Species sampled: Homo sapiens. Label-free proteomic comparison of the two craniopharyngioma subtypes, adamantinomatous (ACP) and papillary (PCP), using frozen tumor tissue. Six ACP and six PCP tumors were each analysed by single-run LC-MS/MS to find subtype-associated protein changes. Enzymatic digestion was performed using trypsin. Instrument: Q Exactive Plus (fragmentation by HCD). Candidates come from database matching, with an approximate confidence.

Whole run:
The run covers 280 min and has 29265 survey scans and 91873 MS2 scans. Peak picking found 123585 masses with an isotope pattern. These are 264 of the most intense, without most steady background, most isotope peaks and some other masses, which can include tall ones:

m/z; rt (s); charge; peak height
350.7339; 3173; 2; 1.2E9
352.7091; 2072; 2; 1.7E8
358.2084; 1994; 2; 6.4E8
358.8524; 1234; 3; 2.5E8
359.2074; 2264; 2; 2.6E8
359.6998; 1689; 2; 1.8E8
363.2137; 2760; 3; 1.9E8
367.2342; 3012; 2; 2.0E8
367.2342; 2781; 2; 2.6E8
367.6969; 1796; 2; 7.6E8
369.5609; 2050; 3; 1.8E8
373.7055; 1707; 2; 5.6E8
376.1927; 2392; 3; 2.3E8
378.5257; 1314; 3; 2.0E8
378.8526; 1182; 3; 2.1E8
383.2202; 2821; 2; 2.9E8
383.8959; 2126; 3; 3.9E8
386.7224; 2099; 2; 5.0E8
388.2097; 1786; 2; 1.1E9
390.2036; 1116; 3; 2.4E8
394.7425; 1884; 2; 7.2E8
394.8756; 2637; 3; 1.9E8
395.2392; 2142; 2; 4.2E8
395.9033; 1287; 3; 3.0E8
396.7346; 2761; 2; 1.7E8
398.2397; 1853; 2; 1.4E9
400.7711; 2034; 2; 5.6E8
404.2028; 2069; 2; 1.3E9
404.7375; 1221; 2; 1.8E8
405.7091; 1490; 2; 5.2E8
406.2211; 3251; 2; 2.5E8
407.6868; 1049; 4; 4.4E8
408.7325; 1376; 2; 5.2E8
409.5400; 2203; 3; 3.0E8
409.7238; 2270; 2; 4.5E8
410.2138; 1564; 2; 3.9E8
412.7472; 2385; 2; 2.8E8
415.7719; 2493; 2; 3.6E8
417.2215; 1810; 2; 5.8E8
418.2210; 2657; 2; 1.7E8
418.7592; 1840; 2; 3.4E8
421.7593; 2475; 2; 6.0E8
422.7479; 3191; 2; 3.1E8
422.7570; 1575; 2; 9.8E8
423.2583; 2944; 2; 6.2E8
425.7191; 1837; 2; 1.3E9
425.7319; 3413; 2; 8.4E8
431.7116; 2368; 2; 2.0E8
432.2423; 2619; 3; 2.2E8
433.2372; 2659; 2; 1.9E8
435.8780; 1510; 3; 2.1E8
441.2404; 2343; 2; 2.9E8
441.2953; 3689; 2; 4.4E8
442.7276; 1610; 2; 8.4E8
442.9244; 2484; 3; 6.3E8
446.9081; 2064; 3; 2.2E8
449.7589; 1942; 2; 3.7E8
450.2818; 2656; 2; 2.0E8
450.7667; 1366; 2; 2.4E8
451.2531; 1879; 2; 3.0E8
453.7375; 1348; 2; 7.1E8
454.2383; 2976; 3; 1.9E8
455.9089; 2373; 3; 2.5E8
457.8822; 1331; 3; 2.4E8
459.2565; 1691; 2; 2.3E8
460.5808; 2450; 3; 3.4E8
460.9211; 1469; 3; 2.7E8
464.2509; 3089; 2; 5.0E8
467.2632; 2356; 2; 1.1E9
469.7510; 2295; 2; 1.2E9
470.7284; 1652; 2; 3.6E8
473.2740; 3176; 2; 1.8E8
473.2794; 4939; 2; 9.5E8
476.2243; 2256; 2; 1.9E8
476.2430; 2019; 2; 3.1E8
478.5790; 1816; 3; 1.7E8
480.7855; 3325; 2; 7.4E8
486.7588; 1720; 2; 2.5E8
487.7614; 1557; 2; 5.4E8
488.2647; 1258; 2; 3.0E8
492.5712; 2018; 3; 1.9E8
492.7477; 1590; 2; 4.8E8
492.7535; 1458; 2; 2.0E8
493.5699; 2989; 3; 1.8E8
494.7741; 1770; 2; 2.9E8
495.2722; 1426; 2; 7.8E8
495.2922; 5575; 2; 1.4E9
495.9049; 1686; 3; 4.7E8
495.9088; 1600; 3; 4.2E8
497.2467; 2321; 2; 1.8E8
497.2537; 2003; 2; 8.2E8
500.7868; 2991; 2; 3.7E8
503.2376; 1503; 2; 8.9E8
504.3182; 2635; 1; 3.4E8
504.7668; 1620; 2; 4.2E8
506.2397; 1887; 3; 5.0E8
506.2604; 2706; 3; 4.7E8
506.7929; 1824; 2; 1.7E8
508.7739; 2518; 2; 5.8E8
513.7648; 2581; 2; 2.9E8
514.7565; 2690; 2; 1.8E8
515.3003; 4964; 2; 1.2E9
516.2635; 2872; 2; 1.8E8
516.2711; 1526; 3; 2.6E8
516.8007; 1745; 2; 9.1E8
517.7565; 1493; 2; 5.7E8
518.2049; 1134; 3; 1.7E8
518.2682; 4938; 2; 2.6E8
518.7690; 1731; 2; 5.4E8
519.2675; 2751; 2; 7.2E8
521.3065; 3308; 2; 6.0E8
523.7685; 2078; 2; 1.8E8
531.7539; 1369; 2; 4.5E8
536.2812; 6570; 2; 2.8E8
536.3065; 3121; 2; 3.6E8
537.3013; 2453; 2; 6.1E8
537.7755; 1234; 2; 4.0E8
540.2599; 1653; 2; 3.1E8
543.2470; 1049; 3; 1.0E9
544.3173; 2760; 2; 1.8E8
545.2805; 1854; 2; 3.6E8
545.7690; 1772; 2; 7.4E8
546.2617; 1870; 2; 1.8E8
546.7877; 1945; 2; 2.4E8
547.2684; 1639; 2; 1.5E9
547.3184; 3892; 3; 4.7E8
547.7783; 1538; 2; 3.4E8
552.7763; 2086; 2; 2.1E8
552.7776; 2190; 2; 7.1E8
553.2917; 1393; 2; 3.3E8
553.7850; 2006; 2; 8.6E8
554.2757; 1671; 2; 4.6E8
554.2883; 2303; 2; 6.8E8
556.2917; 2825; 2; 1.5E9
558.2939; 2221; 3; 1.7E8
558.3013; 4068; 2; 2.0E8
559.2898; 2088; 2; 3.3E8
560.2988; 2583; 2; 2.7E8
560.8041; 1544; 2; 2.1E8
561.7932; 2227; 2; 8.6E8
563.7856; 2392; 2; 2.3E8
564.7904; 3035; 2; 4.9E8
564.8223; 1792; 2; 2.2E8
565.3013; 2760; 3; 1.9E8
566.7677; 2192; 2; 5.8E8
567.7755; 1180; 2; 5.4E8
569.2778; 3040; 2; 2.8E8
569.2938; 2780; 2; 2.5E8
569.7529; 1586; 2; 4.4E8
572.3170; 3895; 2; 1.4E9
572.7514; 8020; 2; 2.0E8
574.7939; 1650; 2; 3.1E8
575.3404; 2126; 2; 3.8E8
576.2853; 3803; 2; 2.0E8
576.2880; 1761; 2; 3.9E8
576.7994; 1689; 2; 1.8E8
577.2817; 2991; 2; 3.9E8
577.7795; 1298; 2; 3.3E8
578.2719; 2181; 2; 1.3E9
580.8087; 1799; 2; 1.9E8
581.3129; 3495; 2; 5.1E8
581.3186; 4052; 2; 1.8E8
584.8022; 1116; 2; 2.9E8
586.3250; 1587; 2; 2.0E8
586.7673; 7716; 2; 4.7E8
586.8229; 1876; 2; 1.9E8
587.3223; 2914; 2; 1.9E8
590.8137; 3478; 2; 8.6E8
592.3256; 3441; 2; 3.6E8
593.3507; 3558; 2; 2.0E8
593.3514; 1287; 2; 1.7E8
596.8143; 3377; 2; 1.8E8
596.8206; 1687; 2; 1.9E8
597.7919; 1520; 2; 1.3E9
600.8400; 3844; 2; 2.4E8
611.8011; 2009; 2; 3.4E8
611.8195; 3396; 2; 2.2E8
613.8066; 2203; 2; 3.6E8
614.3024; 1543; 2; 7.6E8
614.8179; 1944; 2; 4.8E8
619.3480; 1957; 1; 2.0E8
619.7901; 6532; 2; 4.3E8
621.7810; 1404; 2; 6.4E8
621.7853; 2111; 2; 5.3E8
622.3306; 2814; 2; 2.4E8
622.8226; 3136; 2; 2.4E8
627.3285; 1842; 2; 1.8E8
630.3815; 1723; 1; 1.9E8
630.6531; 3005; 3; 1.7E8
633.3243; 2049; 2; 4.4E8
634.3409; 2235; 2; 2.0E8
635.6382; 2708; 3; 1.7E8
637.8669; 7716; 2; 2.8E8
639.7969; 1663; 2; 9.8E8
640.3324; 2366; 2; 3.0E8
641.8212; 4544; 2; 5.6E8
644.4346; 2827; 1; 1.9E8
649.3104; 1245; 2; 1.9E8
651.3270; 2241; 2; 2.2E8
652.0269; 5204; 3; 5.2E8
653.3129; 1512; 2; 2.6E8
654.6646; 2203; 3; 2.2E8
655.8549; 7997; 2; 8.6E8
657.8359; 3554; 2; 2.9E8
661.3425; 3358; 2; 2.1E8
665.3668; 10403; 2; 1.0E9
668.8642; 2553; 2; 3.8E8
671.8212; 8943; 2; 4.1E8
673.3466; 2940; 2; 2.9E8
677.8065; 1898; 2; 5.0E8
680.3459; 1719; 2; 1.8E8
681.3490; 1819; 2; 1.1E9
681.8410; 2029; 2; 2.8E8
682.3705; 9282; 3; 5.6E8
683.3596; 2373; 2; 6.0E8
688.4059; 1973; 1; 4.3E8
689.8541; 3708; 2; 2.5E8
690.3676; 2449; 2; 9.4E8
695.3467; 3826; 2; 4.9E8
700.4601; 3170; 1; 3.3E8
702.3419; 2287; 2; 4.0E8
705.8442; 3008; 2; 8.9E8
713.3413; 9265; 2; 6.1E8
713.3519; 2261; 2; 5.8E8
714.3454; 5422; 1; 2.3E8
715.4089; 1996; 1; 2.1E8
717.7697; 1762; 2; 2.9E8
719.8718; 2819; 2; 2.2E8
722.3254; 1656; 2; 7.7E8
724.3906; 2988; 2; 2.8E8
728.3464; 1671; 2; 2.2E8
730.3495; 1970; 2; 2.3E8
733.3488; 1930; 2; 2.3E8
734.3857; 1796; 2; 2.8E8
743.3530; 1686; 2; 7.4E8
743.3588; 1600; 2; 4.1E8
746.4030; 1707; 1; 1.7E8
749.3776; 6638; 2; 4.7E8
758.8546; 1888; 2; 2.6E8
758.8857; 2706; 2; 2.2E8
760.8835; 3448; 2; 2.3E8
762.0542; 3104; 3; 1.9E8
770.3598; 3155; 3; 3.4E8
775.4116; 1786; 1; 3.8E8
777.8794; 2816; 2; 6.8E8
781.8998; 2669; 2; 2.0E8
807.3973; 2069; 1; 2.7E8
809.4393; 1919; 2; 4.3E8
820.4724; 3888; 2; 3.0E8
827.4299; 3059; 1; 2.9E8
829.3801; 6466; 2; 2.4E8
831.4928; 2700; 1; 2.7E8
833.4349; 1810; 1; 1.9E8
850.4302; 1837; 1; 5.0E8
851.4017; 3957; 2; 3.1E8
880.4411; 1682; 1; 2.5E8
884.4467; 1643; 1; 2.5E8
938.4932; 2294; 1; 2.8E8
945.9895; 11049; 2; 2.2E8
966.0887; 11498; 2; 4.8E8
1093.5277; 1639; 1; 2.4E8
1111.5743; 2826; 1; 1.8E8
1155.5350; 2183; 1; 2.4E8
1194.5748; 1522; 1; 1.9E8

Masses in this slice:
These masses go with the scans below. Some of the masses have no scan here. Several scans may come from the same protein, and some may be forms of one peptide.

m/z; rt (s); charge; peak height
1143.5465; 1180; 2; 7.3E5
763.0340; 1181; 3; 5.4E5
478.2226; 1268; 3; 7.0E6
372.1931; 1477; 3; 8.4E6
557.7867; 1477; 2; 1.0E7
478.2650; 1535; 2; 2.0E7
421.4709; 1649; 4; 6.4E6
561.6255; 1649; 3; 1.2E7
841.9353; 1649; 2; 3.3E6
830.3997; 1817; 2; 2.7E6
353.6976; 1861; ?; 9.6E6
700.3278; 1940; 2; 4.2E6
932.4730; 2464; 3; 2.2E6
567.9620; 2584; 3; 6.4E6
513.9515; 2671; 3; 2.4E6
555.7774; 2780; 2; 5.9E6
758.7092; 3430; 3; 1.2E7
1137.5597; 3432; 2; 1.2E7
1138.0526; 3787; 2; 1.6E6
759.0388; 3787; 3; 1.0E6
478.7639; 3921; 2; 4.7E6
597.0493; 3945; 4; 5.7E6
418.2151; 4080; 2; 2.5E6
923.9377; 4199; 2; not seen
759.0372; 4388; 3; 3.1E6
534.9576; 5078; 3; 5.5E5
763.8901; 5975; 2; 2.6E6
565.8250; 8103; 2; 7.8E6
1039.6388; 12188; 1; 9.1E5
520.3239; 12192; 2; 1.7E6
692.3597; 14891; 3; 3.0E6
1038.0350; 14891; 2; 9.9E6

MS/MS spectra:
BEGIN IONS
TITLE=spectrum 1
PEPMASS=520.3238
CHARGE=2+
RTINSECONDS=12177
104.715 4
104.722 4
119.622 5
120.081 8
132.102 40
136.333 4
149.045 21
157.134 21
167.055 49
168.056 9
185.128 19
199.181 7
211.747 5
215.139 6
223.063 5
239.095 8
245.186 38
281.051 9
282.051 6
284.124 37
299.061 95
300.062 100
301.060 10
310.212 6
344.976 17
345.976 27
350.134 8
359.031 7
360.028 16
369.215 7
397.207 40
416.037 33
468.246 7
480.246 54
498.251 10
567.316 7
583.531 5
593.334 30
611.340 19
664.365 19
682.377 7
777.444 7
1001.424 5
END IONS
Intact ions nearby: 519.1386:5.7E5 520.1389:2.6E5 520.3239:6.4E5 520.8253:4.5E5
Candidates, best first:
#1 LAPGELTIIL (99%)
Marked peaks:
ion	m/z
y1+	132.10
a2+	157.13
b2+	185.13
y2+	245.19
b5+	468.25
b7-H2O+	664.37
b7+	682.38
b8-H2O+	777.44

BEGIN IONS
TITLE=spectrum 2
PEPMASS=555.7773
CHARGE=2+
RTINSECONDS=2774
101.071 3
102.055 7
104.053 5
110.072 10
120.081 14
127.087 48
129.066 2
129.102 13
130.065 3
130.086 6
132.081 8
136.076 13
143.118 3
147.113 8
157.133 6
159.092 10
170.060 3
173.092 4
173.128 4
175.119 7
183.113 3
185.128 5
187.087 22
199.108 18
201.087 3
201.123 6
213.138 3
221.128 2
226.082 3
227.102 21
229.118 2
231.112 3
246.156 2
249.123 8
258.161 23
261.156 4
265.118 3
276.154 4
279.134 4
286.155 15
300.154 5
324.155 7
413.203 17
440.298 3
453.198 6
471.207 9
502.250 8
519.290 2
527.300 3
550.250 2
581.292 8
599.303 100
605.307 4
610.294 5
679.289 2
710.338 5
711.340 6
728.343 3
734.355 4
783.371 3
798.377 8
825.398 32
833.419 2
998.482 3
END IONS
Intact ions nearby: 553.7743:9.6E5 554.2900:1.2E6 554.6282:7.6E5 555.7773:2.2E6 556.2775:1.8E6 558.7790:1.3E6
Candidates, best first:
#1 VWPEPPEEK (99%)
Marked peaks:
ion	m/z
imm(E)	102.06
y1-H2O+	129.10
y1-NH3+	130.09
y1+	147.11
imm(W)	159.09
internal-PE-CO	199.11
internal-PE	227.10
a2+	258.16
y2+	276.15
b2+	286.16
y5++	300.15
internal-PEP	324.16
y7++	413.20
internal-EPPE	453.20
y4+	502.25
internal-PEPPE	550.25
y5-H2O+	581.29
y5+	599.30
internal-PEPPEE	679.29
y6-H2O+	710.34
y6+	728.34
y7+	825.40

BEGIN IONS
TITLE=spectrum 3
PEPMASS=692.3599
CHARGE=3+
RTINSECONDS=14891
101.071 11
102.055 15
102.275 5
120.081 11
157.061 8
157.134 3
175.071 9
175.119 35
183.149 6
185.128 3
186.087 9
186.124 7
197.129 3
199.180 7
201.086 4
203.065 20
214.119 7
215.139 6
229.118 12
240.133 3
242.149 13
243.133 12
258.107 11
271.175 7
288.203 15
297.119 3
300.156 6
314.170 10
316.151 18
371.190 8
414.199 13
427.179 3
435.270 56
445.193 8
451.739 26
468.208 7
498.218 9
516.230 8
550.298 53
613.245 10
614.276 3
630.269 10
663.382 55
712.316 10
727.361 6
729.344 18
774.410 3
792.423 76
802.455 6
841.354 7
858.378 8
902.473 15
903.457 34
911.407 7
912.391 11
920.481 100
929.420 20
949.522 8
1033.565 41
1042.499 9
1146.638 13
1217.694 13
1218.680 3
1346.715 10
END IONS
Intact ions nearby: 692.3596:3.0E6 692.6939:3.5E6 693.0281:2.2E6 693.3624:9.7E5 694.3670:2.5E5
Candidates, best first:
#1 SDLEANVEALIQEIDFLR (99%)
Marked peaks:
ion	m/z
imm(Q)	101.07
imm(E)	102.06
imm(F)	120.08
internal-AL-CO	157.13
a2+	175.07
y1+	175.12
internal-AL	185.13
internal-AN	186.09
internal-NV-CO	186.12
internal-EA	201.09
b2+	203.07
internal-NV	214.12
internal-LE-CO	215.14
internal-DL	229.12
internal-IQ	242.15
internal-LE	243.13
internal-QE	258.11
y2-NH3+	271.18
y2+	288.20
internal-VEA	300.16
internal-LEA	314.17
b3+	316.15
internal-IQE	371.19
internal-EANV	414.20
b4-H2O+	427.18
y3+	435.27
b4+	445.19
y7-H2O++	451.74
b5-H2O+	498.22
b5+	516.23
y4+	550.30
b6-NH3+	613.25
b6+	630.27
y5+	663.38
b7-NH3+	712.32
b7+	729.34
y6-H2O+	774.41
y6+	792.42
b8-NH3+	841.35
b8+	858.38
y7-H2O+	902.47
y7-NH3+	903.46
b9-H2O+	911.41
b9-NH3+	912.39
y7+	920.48
b9+	929.42
y8+	1033.57
b10+	1042.50
y9+	1146.64
y10+	1217.69
y11+	1346.72

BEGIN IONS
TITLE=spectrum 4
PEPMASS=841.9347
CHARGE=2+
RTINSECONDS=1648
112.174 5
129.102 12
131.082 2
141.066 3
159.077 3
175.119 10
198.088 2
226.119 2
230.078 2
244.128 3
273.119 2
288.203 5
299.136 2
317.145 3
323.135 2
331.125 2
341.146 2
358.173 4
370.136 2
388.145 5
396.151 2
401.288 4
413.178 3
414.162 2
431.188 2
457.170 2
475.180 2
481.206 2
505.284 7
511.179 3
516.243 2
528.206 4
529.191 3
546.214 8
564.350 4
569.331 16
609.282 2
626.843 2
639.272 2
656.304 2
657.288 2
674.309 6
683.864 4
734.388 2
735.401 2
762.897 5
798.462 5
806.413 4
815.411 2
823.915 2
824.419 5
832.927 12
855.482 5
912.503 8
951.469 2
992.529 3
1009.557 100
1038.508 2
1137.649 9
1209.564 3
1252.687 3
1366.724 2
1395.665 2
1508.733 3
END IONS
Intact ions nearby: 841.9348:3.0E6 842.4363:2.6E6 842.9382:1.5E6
Candidates, best first:
#1 ASGTNDKPGGPHYILR (99%)
Marked peaks:
ion	m/z
a2+	131.08
b2-H2O+	141.07
b2+	159.08
y1+	175.12
b3-H2O+	198.09
internal-ND	230.08
internal-DK	244.13
internal-GTN	273.12
y2+	288.20
b4-H2O+	299.14
b4+	317.15
internal-TND	331.13
internal-NDK	358.17
internal-GTND	388.15
y3+	401.29
b5-H2O+	413.18
b5-NH3+	414.16
b5+	431.19
y9++	505.28
b6-H2O+	528.21
b6-NH3+	529.19
b6+	546.21
y4+	564.35
y10++	569.33
y11++	626.84
b7-H2O+	656.30
b7-NH3+	657.29
b7+	674.31
y12++	683.86
y13++	734.39
y14++	762.90
y6+	798.46
y15++	806.41
parent-H2O++	832.93
y7+	855.48
y8+	912.50
y9-NH3+	992.53
y9+	1009.56
y10+	1137.65
y11+	1252.69
y12+	1366.72
b14+	1395.67

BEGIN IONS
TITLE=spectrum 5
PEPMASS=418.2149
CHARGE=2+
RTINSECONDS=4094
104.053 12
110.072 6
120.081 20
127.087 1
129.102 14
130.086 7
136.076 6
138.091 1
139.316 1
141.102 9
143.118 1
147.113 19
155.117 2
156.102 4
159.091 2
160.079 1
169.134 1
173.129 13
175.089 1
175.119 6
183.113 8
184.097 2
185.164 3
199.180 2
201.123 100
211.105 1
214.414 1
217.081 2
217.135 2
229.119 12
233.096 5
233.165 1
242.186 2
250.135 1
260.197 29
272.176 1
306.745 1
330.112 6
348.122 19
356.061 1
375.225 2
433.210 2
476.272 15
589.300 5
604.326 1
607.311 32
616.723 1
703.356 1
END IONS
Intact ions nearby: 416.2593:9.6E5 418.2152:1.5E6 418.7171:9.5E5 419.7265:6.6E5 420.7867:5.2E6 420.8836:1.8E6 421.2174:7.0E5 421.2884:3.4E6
Candidates, best first:
#1 DLMTDLK (99%)
Marked peaks:
ion	m/z
imm(M)	104.05
y1-H2O+	129.10
y1-NH3+	130.09
y1+	147.11
a2+	201.12
b2-H2O+	211.11
internal-TD	217.08
b2+	229.12
internal-MT	233.10
y2-H2O+	242.19
y2+	260.20
internal-MTD-H2O	330.11
internal-MTD	348.12
y3+	375.23
y4+	476.27
y5-H2O+	589.30
y5+	607.31

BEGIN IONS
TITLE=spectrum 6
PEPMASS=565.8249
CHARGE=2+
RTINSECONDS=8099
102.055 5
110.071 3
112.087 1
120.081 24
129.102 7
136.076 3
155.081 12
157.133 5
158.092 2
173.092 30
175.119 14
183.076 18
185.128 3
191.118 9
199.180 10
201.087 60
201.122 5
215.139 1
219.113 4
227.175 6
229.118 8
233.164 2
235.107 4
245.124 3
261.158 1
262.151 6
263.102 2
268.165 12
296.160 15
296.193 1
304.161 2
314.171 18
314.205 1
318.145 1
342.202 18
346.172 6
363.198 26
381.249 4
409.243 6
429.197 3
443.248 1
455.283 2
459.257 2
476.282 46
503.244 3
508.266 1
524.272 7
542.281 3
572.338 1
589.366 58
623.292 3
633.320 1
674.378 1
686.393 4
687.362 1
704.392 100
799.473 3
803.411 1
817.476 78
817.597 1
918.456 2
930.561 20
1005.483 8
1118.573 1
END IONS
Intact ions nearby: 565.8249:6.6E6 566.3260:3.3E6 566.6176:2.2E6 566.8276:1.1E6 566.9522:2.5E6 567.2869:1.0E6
Candidates, best first:
#1 EAILDIITSR (99%)
Marked peaks:
ion	m/z
a1+	102.06
imm(R-NH3)	112.09
internal-AI-CO	157.13
y1-NH3+	158.09
a2+	173.09
y1+	175.12
b2-H2O+	183.08
internal-AI	185.13
internal-IL-CO	199.18
b2+	201.09
internal-LD-CO	201.12
internal-IT	215.14
internal-IL	227.18
internal-LD	229.12
y2-NH3+	245.12
y2+	262.15
b3-H2O+	296.16
b3+	314.17
internal-ILD	342.20
y3-NH3+	346.17
y3+	363.20
y7++	409.24
internal-DIIT	443.25
internal-ILDI	455.28
y4-NH3+	459.26
y4+	476.28
b5-H2O+	524.27
b5+	542.28
y5-NH3+	572.34
y5+	589.37
y6-NH3+	687.36
y6+	704.39
y7-H2O+	799.47
y7+	817.48
y8+	930.56

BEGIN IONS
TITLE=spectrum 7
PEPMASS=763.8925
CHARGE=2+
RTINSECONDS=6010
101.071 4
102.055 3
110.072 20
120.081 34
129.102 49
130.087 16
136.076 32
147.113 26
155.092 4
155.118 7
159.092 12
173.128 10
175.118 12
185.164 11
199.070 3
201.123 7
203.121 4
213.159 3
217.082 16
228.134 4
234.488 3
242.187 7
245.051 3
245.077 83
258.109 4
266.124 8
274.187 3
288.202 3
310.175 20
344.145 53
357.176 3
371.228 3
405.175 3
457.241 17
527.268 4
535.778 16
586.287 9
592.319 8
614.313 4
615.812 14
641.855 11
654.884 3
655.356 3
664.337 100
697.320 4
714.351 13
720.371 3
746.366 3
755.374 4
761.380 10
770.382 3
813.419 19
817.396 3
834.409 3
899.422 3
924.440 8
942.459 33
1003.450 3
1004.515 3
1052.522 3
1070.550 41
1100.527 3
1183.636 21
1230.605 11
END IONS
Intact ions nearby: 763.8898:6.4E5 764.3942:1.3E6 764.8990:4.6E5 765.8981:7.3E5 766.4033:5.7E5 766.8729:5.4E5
Candidates, best first:
#1 DEVIKEVQEFYK (99%)
Marked peaks:
ion	m/z
imm(Q)	101.07
imm(E)	102.06
imm(F)	120.08
y1-H2O+	129.10
y1-NH3+	130.09
imm(Y)	136.08
y1+	147.11
internal-VI-CO	185.16
internal-VI	213.16
a2+	217.08
internal-VQ	228.13
internal-IK	242.19
b2+	245.08
internal-QE	258.11
y2+	310.18
b3+	344.15
internal-EVQ	357.18
internal-IKE	371.23
internal-QEF	405.18
y3+	457.24
b9-NH3++	527.27
b9++	535.78
y4+	586.29
y9++	592.32
y10++	641.86
y5-NH3+	697.32
y5+	714.35
parent-NH3++	755.37
y6+	813.42
y7-H2O+	924.44
y7+	942.46
b9-H2O+	1052.52
b9+	1070.55
y9+	1183.64

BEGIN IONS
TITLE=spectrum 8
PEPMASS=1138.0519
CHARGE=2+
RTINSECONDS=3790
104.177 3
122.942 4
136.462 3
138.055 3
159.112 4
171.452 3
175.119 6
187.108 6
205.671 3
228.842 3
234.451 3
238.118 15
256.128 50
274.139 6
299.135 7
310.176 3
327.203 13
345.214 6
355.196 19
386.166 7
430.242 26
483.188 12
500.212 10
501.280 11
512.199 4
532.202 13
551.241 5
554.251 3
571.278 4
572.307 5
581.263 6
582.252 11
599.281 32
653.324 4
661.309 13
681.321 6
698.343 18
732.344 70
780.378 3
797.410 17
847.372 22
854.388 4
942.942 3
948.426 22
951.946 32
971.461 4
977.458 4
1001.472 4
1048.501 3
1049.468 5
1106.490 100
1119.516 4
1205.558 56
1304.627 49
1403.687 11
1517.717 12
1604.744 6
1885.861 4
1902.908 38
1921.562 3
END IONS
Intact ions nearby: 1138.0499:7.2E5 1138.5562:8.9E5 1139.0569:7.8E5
Candidates, best first:
#1 VSSVPSNSNVVVGTTN(+0.98)AC(+57.02)APSAR (99%)
Marked peaks:
ion	m/z
a2+	159.11
y1+	175.12
b2+	187.11
b3-H2O+	256.13
b3+	274.14
internal-PSN	299.14
b4-H2O+	355.20
internal-PSNS	386.17
y4+	430.24
internal-PSNSN	500.21
y5+	501.28
internal-PSNSNV	599.28
b7-H2O+	653.32
y6+	661.31
y7+	732.34
y8+	847.37
b9-H2O+	854.39
y19-H2O++	942.94
y9+	948.43
y19++	951.95
y20++	1001.47
y10+	1049.47
y11+	1106.49
y12+	1205.56
y13+	1304.63
y14+	1403.69
y15+	1517.72
y16+	1604.74
y19-NH3+	1885.86
y19+	1902.91

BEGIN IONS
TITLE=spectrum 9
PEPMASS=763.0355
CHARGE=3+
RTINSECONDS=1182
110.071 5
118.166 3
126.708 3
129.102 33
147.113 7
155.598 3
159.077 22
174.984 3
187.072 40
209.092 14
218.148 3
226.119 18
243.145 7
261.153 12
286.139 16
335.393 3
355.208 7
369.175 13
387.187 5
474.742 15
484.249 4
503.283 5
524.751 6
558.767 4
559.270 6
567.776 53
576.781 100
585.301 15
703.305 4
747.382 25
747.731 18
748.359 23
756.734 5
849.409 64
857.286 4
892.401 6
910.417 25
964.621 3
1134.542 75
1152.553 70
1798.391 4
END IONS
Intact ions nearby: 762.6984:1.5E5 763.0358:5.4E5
Candidates, best first: no confident match

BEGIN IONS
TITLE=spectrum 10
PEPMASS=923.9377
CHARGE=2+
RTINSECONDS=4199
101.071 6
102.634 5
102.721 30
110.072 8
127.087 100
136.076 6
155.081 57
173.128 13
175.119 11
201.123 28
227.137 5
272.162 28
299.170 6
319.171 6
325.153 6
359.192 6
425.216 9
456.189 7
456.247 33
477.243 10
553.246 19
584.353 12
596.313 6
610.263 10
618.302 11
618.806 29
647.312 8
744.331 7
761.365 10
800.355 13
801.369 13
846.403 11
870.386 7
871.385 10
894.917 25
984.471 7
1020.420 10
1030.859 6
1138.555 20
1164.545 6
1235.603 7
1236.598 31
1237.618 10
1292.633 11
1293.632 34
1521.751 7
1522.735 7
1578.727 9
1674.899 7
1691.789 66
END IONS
Candidates, best first:
#1 VC(+57.02)GVHGTSYGKGSYFAR isolated at M+1 (40%)
#2 something else (60%)
Marked peaks:
ion	m/z
imm(H)	110.07
imm(Y)	136.08
y1+	175.12
b5+	553.25
y11++	618.81
y12++	647.31
y11+	1236.60
y12+	1293.63

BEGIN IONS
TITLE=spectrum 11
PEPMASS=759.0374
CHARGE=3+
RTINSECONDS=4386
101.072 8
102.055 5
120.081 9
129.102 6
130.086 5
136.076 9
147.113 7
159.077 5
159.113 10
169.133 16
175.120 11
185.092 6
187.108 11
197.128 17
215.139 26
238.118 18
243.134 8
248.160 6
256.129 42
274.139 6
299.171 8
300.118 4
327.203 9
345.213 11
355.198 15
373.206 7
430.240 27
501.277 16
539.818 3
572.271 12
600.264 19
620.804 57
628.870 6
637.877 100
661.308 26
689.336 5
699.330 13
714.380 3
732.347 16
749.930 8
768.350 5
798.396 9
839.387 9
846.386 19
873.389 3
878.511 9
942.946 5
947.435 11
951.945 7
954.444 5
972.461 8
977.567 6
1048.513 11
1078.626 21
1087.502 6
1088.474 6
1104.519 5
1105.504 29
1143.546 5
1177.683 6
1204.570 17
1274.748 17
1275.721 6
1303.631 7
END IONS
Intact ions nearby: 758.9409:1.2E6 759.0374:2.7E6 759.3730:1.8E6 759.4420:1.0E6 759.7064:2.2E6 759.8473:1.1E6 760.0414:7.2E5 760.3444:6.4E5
The same neutral mass as scan 8, in a different charge state, but 10 min later. A modification may sit on another residue here, which would move the fragments between the two sites. Recurring here: scan 8's b2+, b3+, y1+, y4+, y5+, y6+, y7+ and y19++.
Candidates, best first:
#1 VSSVPSNSN(+0.98)VVVGTTNAC(+57.02)APSAR (55%)
#2 VSSVPSN(+0.98)SNVVVGTTNAC(+57.02)APSAR (40%)
Marked peaks (top candidate):
ion	m/z
a2+	159.11
y1+	175.12
b2+	187.11
b3-H2O+	256.13
b3+	274.14
a4+	345.21
b4-H2O+	355.20
b4+	373.21
y4+	430.24
y5+	501.28
internal-PSNSN(+0.98)V	600.26
y6+	661.31
y7+	732.35
y8+	846.39
b9+	873.39
y19-H2O++	942.95
y9+	947.44
y19++	951.95
b10-H2O+	954.44
b10+	972.46
y11-H2O+	1087.50
y11-NH3+	1088.47
y11+	1105.50
y12+	1204.57
y13+	1303.63

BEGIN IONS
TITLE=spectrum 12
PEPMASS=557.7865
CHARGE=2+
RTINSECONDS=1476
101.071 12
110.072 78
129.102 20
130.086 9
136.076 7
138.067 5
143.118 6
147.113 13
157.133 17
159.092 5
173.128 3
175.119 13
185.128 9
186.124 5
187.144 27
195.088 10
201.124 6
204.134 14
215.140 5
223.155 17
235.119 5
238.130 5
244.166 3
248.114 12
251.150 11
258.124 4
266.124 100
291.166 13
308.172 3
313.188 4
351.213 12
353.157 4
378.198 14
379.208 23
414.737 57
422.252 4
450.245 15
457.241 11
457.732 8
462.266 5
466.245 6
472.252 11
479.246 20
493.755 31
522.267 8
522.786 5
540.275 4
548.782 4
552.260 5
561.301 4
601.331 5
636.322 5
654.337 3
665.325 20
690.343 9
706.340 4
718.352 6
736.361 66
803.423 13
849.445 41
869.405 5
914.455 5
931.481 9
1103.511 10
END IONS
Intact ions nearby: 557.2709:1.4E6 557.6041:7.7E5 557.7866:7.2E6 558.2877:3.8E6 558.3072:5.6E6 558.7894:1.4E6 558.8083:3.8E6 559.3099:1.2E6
Candidates, best first:
#1 AGHIAWTSSGK (99%)
Marked peaks:
ion	m/z
a2+	101.07
imm(H)	110.07
y1-H2O+	129.10
y1-NH3+	130.09
y1+	147.11
internal-IA-CO	157.13
imm(W)	159.09
internal-IA	185.13
y2-H2O+	186.12
internal-GH	195.09
y2+	204.13
internal-HI-CO	223.16
a3+	238.13
b3-H2O+	248.11
internal-HI	251.15
internal-AW	258.12
b3+	266.12
y3+	291.17
internal-GHI	308.17
a4+	351.21
y4+	378.20
b4+	379.21
a5+	422.25
b5+	450.25
internal-IAWT	472.25
y5+	479.25
y9++	493.76
y10++	522.27
parent-H2O++	548.78
b6+	636.32
y6+	665.33
y7-H2O+	718.35
y7+	736.36
y8+	849.45

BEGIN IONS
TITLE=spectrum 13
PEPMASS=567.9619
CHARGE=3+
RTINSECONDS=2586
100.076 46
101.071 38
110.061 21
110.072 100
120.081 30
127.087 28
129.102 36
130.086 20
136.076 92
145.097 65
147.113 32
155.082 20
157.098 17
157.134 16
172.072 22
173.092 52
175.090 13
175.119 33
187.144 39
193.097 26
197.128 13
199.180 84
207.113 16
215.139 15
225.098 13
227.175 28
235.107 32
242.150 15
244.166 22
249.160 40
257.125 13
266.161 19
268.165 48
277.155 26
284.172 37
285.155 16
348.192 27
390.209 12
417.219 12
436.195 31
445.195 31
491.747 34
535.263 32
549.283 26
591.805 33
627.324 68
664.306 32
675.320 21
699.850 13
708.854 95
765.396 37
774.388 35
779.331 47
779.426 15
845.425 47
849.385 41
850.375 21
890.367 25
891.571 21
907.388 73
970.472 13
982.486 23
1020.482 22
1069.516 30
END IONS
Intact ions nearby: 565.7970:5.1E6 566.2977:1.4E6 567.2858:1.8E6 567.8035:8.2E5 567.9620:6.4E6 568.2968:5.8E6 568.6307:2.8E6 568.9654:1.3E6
Candidates, best first:
#1 ATLYALSHAVNNYHK (99%)
Marked peaks:
ion	m/z
imm(H)	110.07
y1-H2O+	129.10
y1-NH3+	130.09
imm(Y)	136.08
a2+	145.10
y1+	147.11
b2-H2O+	155.08
b2+	173.09
internal-TL-CO	187.14
internal-TL-H2O	197.13
internal-YA-CO	207.11
internal-TL	215.14
internal-SH	225.10
internal-YA	235.11
internal-LY-CO	249.16
y2-H2O+	266.16
b3-H2O+	268.17
internal-LY	277.16
y2+	284.17
internal-AVN	285.16
internal-LYA	348.19
y8++	491.75
y9++	535.26
y10++	591.81
y11++	627.32
y5+	675.32
y12-H2O++	699.85
y12++	708.85
y13++	765.40
y6+	774.39
y7+	845.43
y8+	982.49
y9+	1069.52

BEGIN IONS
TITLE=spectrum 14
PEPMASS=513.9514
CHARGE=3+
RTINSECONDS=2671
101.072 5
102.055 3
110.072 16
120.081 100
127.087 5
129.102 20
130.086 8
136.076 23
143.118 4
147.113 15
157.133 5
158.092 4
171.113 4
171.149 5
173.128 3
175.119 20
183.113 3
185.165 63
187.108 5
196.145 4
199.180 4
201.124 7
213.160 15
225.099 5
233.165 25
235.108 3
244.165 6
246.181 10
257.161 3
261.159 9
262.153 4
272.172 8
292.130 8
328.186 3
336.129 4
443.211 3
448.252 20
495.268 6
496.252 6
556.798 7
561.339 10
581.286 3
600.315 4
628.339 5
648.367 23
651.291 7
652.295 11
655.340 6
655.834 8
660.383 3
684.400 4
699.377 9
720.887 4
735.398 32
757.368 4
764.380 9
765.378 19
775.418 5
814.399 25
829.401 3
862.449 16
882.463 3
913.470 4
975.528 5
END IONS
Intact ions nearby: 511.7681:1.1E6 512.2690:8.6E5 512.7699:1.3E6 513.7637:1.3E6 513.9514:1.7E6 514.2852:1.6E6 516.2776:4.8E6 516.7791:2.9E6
Candidates, best first:
#1 VLQSHISDTS(+27.99)VVVK (55%)
#2 VLQSHISDT(+27.99)SVVVK (30%)
#3 something else (15%)
Marked peaks (top candidate):
ion	m/z
imm(Q)	101.07
imm(H)	110.07
y1-H2O+	129.10
y1-NH3+	130.09
y1+	147.11
y3++	173.13
a2+	185.17
b2+	213.16
y2+	246.18
y10++	556.80
y11++	600.32
y12-H2O++	655.34
y12-NH3++	655.83
y6+	660.38
y13++	720.89
y7+	775.42
y8+	862.45
y9+	975.53

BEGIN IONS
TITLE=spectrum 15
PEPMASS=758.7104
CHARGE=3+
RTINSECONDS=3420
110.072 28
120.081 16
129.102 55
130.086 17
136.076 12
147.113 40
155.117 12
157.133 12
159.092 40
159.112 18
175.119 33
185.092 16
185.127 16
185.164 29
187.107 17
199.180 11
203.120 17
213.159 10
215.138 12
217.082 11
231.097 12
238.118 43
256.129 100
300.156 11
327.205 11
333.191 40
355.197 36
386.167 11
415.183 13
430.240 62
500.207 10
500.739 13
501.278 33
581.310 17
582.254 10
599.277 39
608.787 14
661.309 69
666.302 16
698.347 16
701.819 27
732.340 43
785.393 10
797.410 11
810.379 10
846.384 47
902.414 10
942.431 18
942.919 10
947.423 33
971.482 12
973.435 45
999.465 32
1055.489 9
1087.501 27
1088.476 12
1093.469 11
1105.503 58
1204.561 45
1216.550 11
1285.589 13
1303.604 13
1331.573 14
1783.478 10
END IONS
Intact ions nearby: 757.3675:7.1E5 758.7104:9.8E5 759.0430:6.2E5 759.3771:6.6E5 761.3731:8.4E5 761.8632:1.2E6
Relative to scan 8, this peptide measures about 0.98 Da lighter. Recurring here: that scan's b2+, y1+, y4+, y5+, y6+ and y7+. Moved by the same mass: that scan's y8+ to 846.38, y11+ to 1105.50, y12+ to 1204.56.
Candidates, best first:
#1 VSSVPSNSNVVVGTTNAC(+57.02)APSAR (99%)
Marked peaks:
ion	m/z
a2+	159.11
y1+	175.12
internal-PS	185.09
b2+	187.11
b3-H2O+	256.13
y3+	333.19
b4-H2O+	355.20
internal-PSNS	386.17
y8-NH3++	415.18
y4+	430.24
internal-PSNSN	500.21
y5+	501.28
internal-PSNSNV	599.28
y6+	661.31
y7+	732.34
y8+	846.38
y9+	947.42
b10+	971.48
y11-H2O+	1087.50
y11-NH3+	1088.48
y11+	1105.50
y12+	1204.56

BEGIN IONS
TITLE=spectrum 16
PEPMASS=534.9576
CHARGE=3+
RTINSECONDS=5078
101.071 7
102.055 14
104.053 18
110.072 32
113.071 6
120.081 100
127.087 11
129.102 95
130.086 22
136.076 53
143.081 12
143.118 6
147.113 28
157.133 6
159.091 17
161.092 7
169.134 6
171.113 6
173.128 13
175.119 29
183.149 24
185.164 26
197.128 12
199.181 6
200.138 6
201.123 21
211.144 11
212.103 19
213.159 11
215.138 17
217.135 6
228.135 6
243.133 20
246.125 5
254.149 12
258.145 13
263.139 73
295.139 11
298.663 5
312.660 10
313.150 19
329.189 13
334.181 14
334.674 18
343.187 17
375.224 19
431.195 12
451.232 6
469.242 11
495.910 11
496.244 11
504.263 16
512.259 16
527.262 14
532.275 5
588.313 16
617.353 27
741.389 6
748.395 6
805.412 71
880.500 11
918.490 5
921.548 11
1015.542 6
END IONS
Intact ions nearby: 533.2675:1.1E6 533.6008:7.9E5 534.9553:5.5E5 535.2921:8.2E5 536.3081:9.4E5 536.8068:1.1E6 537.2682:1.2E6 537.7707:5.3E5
Candidates, best first:
#1 FKPNTPIGMLEVEK (99%)
Marked peaks:
ion	m/z
imm(E)	102.06
imm(M)	104.05
imm(F)	120.08
y1-H2O+	129.10
y1-NH3+	130.09
y1+	147.11
y2-H2O+	258.15
internal-PNT-H2O	295.14
internal-PNT	313.15
b6-H2O++	334.18
b6-NH3++	334.67
b6++	343.19
y3+	375.22
internal-GMLE	431.20
y8-NH3++	451.23
y4+	504.26
b5+	588.31
y5+	617.35
y6+	748.40
y7+	805.41
y8+	918.49
y9+	1015.54

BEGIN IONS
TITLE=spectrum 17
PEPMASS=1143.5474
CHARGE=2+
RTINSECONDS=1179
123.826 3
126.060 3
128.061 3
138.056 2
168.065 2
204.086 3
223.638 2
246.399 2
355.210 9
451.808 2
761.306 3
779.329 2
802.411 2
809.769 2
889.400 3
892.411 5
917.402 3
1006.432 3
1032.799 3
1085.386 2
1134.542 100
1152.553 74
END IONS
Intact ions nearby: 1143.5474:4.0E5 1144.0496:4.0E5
Candidates, best first:
#1 HSLHHYTYLPDAM(+15.99)DLELSK (60%)
#2 something else (40%)
Marked peaks:
ion	m/z
y10+	1134.54
b9+	1152.55

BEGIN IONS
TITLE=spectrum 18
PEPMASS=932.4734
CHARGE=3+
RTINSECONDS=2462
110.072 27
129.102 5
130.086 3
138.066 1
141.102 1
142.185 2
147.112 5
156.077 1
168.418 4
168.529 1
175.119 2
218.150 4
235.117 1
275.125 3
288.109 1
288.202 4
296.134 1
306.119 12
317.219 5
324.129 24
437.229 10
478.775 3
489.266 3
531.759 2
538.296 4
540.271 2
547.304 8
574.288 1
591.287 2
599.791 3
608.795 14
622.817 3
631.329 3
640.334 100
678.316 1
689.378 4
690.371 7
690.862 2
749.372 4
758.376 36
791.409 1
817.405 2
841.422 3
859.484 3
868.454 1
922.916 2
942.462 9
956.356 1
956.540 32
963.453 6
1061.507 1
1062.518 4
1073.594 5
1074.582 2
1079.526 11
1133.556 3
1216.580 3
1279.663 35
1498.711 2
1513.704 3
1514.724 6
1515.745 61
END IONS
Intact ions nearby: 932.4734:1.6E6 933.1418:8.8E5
Candidates, best first: unknown

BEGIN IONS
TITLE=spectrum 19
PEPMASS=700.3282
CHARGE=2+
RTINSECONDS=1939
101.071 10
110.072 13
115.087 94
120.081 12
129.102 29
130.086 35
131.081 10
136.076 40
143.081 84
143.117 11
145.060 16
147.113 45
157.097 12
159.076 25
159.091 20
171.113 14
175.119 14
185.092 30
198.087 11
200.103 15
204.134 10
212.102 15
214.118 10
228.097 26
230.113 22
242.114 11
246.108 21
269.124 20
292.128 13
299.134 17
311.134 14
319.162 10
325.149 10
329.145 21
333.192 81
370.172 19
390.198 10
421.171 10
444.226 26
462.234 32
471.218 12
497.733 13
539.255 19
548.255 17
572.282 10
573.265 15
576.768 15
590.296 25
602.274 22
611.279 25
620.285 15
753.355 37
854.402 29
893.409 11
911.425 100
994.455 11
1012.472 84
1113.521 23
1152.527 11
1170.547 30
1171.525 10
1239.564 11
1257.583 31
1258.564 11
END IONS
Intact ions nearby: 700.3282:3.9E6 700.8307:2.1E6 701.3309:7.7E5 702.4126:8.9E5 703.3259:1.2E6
Candidates, best first:
#1 AASGTTGTYQEWK (99%)
Marked peaks:
ion	m/z
imm(Q)	101.07
a2+	115.09
y1-H2O+	129.10
y1-NH3+	130.09
internal-AS-CO	131.08
imm(Y)	136.08
b2+	143.08
internal-SG	145.06
y1+	147.11
internal-AS	159.08
imm(W)	159.09
b3-H2O+	212.10
internal-SGT-H2O	228.10
b3+	230.11
internal-SGT	246.11
b4-H2O+	269.12
internal-YQ	292.13
y2+	333.19
b5-H2O+	370.17
internal-YQE	421.17
y3-H2O+	444.23
y3+	462.23
b6-H2O+	471.22
y8-H2O++	497.73
y9-H2O++	548.26
y4-H2O+	572.28
y4-NH3+	573.27
y10-H2O++	576.77
y4+	590.30
y11-H2O++	620.29
y5+	753.36
y6+	854.40
y7-H2O+	893.41
y7+	911.43
y8-H2O+	994.46
y8+	1012.47
y9+	1113.52
y10-H2O+	1152.53
y10+	1170.55
y11-H2O+	1239.56
y11+	1257.58

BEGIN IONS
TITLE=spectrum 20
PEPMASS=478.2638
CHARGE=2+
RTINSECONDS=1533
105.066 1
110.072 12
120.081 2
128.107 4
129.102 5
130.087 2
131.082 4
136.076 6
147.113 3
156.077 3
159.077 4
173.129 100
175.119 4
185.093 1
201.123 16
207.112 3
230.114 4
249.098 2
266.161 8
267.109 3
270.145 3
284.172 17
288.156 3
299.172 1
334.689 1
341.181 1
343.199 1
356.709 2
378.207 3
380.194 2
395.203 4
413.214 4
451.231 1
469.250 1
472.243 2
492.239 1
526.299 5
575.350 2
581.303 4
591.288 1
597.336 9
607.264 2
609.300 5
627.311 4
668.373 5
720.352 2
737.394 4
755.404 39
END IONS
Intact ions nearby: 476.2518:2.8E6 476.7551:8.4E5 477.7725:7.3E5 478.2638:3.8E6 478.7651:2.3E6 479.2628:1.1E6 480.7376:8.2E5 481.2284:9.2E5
Candidates, best first:
#1 SISAALEHK (99%)
Marked peaks:
ion	m/z
imm(H)	110.07
y1-H2O+	129.10
y1-NH3+	130.09
internal-SA-CO	131.08
y1+	147.11
internal-SA	159.08
a2+	173.13
b2+	201.12
internal-SAA	230.11
internal-EH-H2O	249.10
y2-H2O+	266.16
internal-EH	267.11
b3-H2O+	270.15
y2+	284.17
b3+	288.16
y5++	299.17
y6++	334.69
b4-H2O+	341.18
internal-ISAA	343.20
y7++	378.21
internal-LEH	380.19
y3-H2O+	395.20
y3+	413.21
internal-ALEH	451.23
y4+	526.30
y5+	597.34
y6+	668.37
y7-H2O+	737.39
y7+	755.40

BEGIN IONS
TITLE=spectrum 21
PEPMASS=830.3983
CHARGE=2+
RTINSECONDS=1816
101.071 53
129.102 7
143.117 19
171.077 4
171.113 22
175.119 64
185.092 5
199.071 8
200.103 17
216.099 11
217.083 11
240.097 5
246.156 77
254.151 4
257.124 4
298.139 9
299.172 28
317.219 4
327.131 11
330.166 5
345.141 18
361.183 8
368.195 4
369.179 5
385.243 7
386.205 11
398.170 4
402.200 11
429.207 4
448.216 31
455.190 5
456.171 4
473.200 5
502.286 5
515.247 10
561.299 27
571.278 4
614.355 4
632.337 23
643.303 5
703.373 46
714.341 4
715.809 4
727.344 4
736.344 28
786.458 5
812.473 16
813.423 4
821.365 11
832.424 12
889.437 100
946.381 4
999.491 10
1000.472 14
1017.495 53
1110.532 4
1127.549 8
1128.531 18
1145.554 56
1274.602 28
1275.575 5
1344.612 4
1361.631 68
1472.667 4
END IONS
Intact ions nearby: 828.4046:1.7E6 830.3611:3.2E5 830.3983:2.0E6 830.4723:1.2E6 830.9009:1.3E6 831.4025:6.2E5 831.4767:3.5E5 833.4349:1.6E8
Candidates, best first:
#1 VAQSEQQGEAALSDAR (99%)
Marked peaks:
ion	m/z
imm(Q)	101.07
a2+	143.12
b2+	171.11
y1+	175.12
internal-SE-H2O	199.07
internal-AQ	200.10
internal-QS	216.10
internal-SE	217.08
y2+	246.16
internal-QQ	257.12
b3+	299.17
internal-QSE-H2O	327.13
internal-QSE	345.14
y3+	361.18
b4-H2O+	368.20
b4-NH3+	369.18
b4+	386.21
y4+	448.22
internal-QSEQ	473.20
b5+	515.25
y5+	561.30
y6+	632.34
b6+	643.30
y7+	703.37
y14-H2O++	736.34
y8+	832.42
y9+	889.44
y10-H2O+	999.49
y10-NH3+	1000.47
y10+	1017.50
y11-H2O+	1127.55
y11-NH3+	1128.53
y11+	1145.55
y12+	1274.60
y13-NH3+	1344.61
y13+	1361.63
y14-NH3+	1472.67

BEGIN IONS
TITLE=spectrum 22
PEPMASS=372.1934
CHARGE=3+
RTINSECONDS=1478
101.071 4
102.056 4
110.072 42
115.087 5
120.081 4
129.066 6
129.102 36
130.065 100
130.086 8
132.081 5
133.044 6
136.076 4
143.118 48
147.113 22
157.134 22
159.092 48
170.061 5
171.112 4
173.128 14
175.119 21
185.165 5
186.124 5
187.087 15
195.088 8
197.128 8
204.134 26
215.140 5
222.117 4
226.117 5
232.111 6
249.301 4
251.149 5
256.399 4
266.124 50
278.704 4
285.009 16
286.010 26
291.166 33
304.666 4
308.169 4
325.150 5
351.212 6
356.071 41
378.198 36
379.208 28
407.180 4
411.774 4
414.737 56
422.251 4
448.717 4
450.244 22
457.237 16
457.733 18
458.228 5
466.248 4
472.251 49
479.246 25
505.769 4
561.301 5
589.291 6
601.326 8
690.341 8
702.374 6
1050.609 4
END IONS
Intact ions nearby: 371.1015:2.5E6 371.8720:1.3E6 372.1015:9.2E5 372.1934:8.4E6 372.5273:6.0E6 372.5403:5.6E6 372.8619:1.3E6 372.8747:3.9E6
The same neutral mass as scan 12, at another charge and at about the same time. Shared peaks include scan 12's b3+, b4+, b5+, y1+, y2+, y3+, y4+ and y5+.
Candidates, best first:
#1 AGHIAWTSSGK (99%)
Marked peaks:
ion	m/z
a2+	101.07
imm(H)	110.07
b2+	129.07
y1-H2O+	129.10
y1-NH3+	130.09
y1+	147.11
imm(W)	159.09
y2-H2O+	186.12
y2+	204.13
b3+	266.12
y3+	291.17
internal-GHI	308.17
a4+	351.21
y4+	378.20
b4+	379.21
a5+	422.25
b5+	450.24
y5+	479.25

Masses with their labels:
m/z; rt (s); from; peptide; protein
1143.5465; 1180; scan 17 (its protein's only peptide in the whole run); HSLHHYTYLPDAM(+15.99)DLELSK (uncertain); NEB, if the peptide is right (rests on one peptide)
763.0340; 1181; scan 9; unknown; -
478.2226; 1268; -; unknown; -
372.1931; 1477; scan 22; AGHIAWTSSGK; APOB
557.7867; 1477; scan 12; AGHIAWTSSGK; APOB
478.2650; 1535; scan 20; SISAALEHK; APOB
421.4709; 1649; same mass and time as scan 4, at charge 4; ASGTNDKPGGPHYILR; ALDH4A1
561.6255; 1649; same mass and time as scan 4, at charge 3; ASGTNDKPGGPHYILR; ALDH4A1
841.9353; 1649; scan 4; ASGTNDKPGGPHYILR; ALDH4A1
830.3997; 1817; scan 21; VAQSEQQGEAALSDAR; KRT86 (or a close relative)
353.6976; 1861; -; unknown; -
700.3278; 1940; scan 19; AASGTTGTYQEWK; APOB
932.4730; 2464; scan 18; unknown; -
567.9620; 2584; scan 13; ATLYALSHAVNNYHK; APOB
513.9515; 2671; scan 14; VLQSHISDTS(+27.99)VVVK (site uncertain); KRT86 (or a close relative)
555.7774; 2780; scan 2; VWPEPPEEK; AEBP1
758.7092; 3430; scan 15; VSSVPSNSNVVVGTTNAC(+57.02)APSAR; KRT86 (or a close relative)
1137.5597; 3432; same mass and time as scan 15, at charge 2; VSSVPSNSNVVVGTTNAC(+57.02)APSAR; KRT86 (or a close relative)
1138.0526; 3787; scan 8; VSSVPSNSNVVVGTTN(+0.98)AC(+57.02)APSAR; KRT86 (or a close relative)
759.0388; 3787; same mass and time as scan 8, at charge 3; VSSVPSNSNVVVGTTN(+0.98)AC(+57.02)APSAR; KRT86 (or a close relative)
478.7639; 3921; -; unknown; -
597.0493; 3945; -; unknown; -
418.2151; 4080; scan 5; DLMTDLK; ANXA6
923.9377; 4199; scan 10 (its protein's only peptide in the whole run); VC(+57.02)GVHGTSYGKGSYFAR isolated at M+1 (only a guess); PARP12, if the peptide is right (rests on one peptide)
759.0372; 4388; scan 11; VSSVPSNSN(+0.98)VVVGTTNAC(+57.02)APSAR (site uncertain); KRT86 (or a close relative)
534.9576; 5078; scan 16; FKPNTPIGMLEVEK; COBLL1
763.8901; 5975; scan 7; DEVIKEVQEFYK; CD9
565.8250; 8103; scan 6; EAILDIITSR; ANXA6
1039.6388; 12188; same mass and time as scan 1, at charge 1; LAPGELTIIL; APOB
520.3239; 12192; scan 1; LAPGELTIIL; APOB
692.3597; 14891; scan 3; SDLEANVEALIQEIDFLR; KRT86 (or a close relative)
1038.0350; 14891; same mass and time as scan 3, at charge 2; SDLEANVEALIQEIDFLR; KRT86 (or a close relative)

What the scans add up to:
- Scans 1, 12, 13, 19, 20 and 22: 5 peptides of Apolipoprotein B-100 (APOB, P04114). These scans cover residues 440-454, 1959-1967, 2916-2926, 4133-4145 and 4554-4563 of its 4563 residues.
- Scans 3, 8, 11, 14, 15 and 21: 4 peptides of Keratin, type II cuticular Hb6 (KRT86, O43790). These scans cover residues 223-240, 249-262, 350-365 and 453-475 of its 486 residues. 3 of the peptides could also come from a close relative.
- Scans 5 and 6: 2 peptides of Annexin A6 (ANXA6, P08133). These scans cover residues 41-50 and 412-418 of its 673 residues.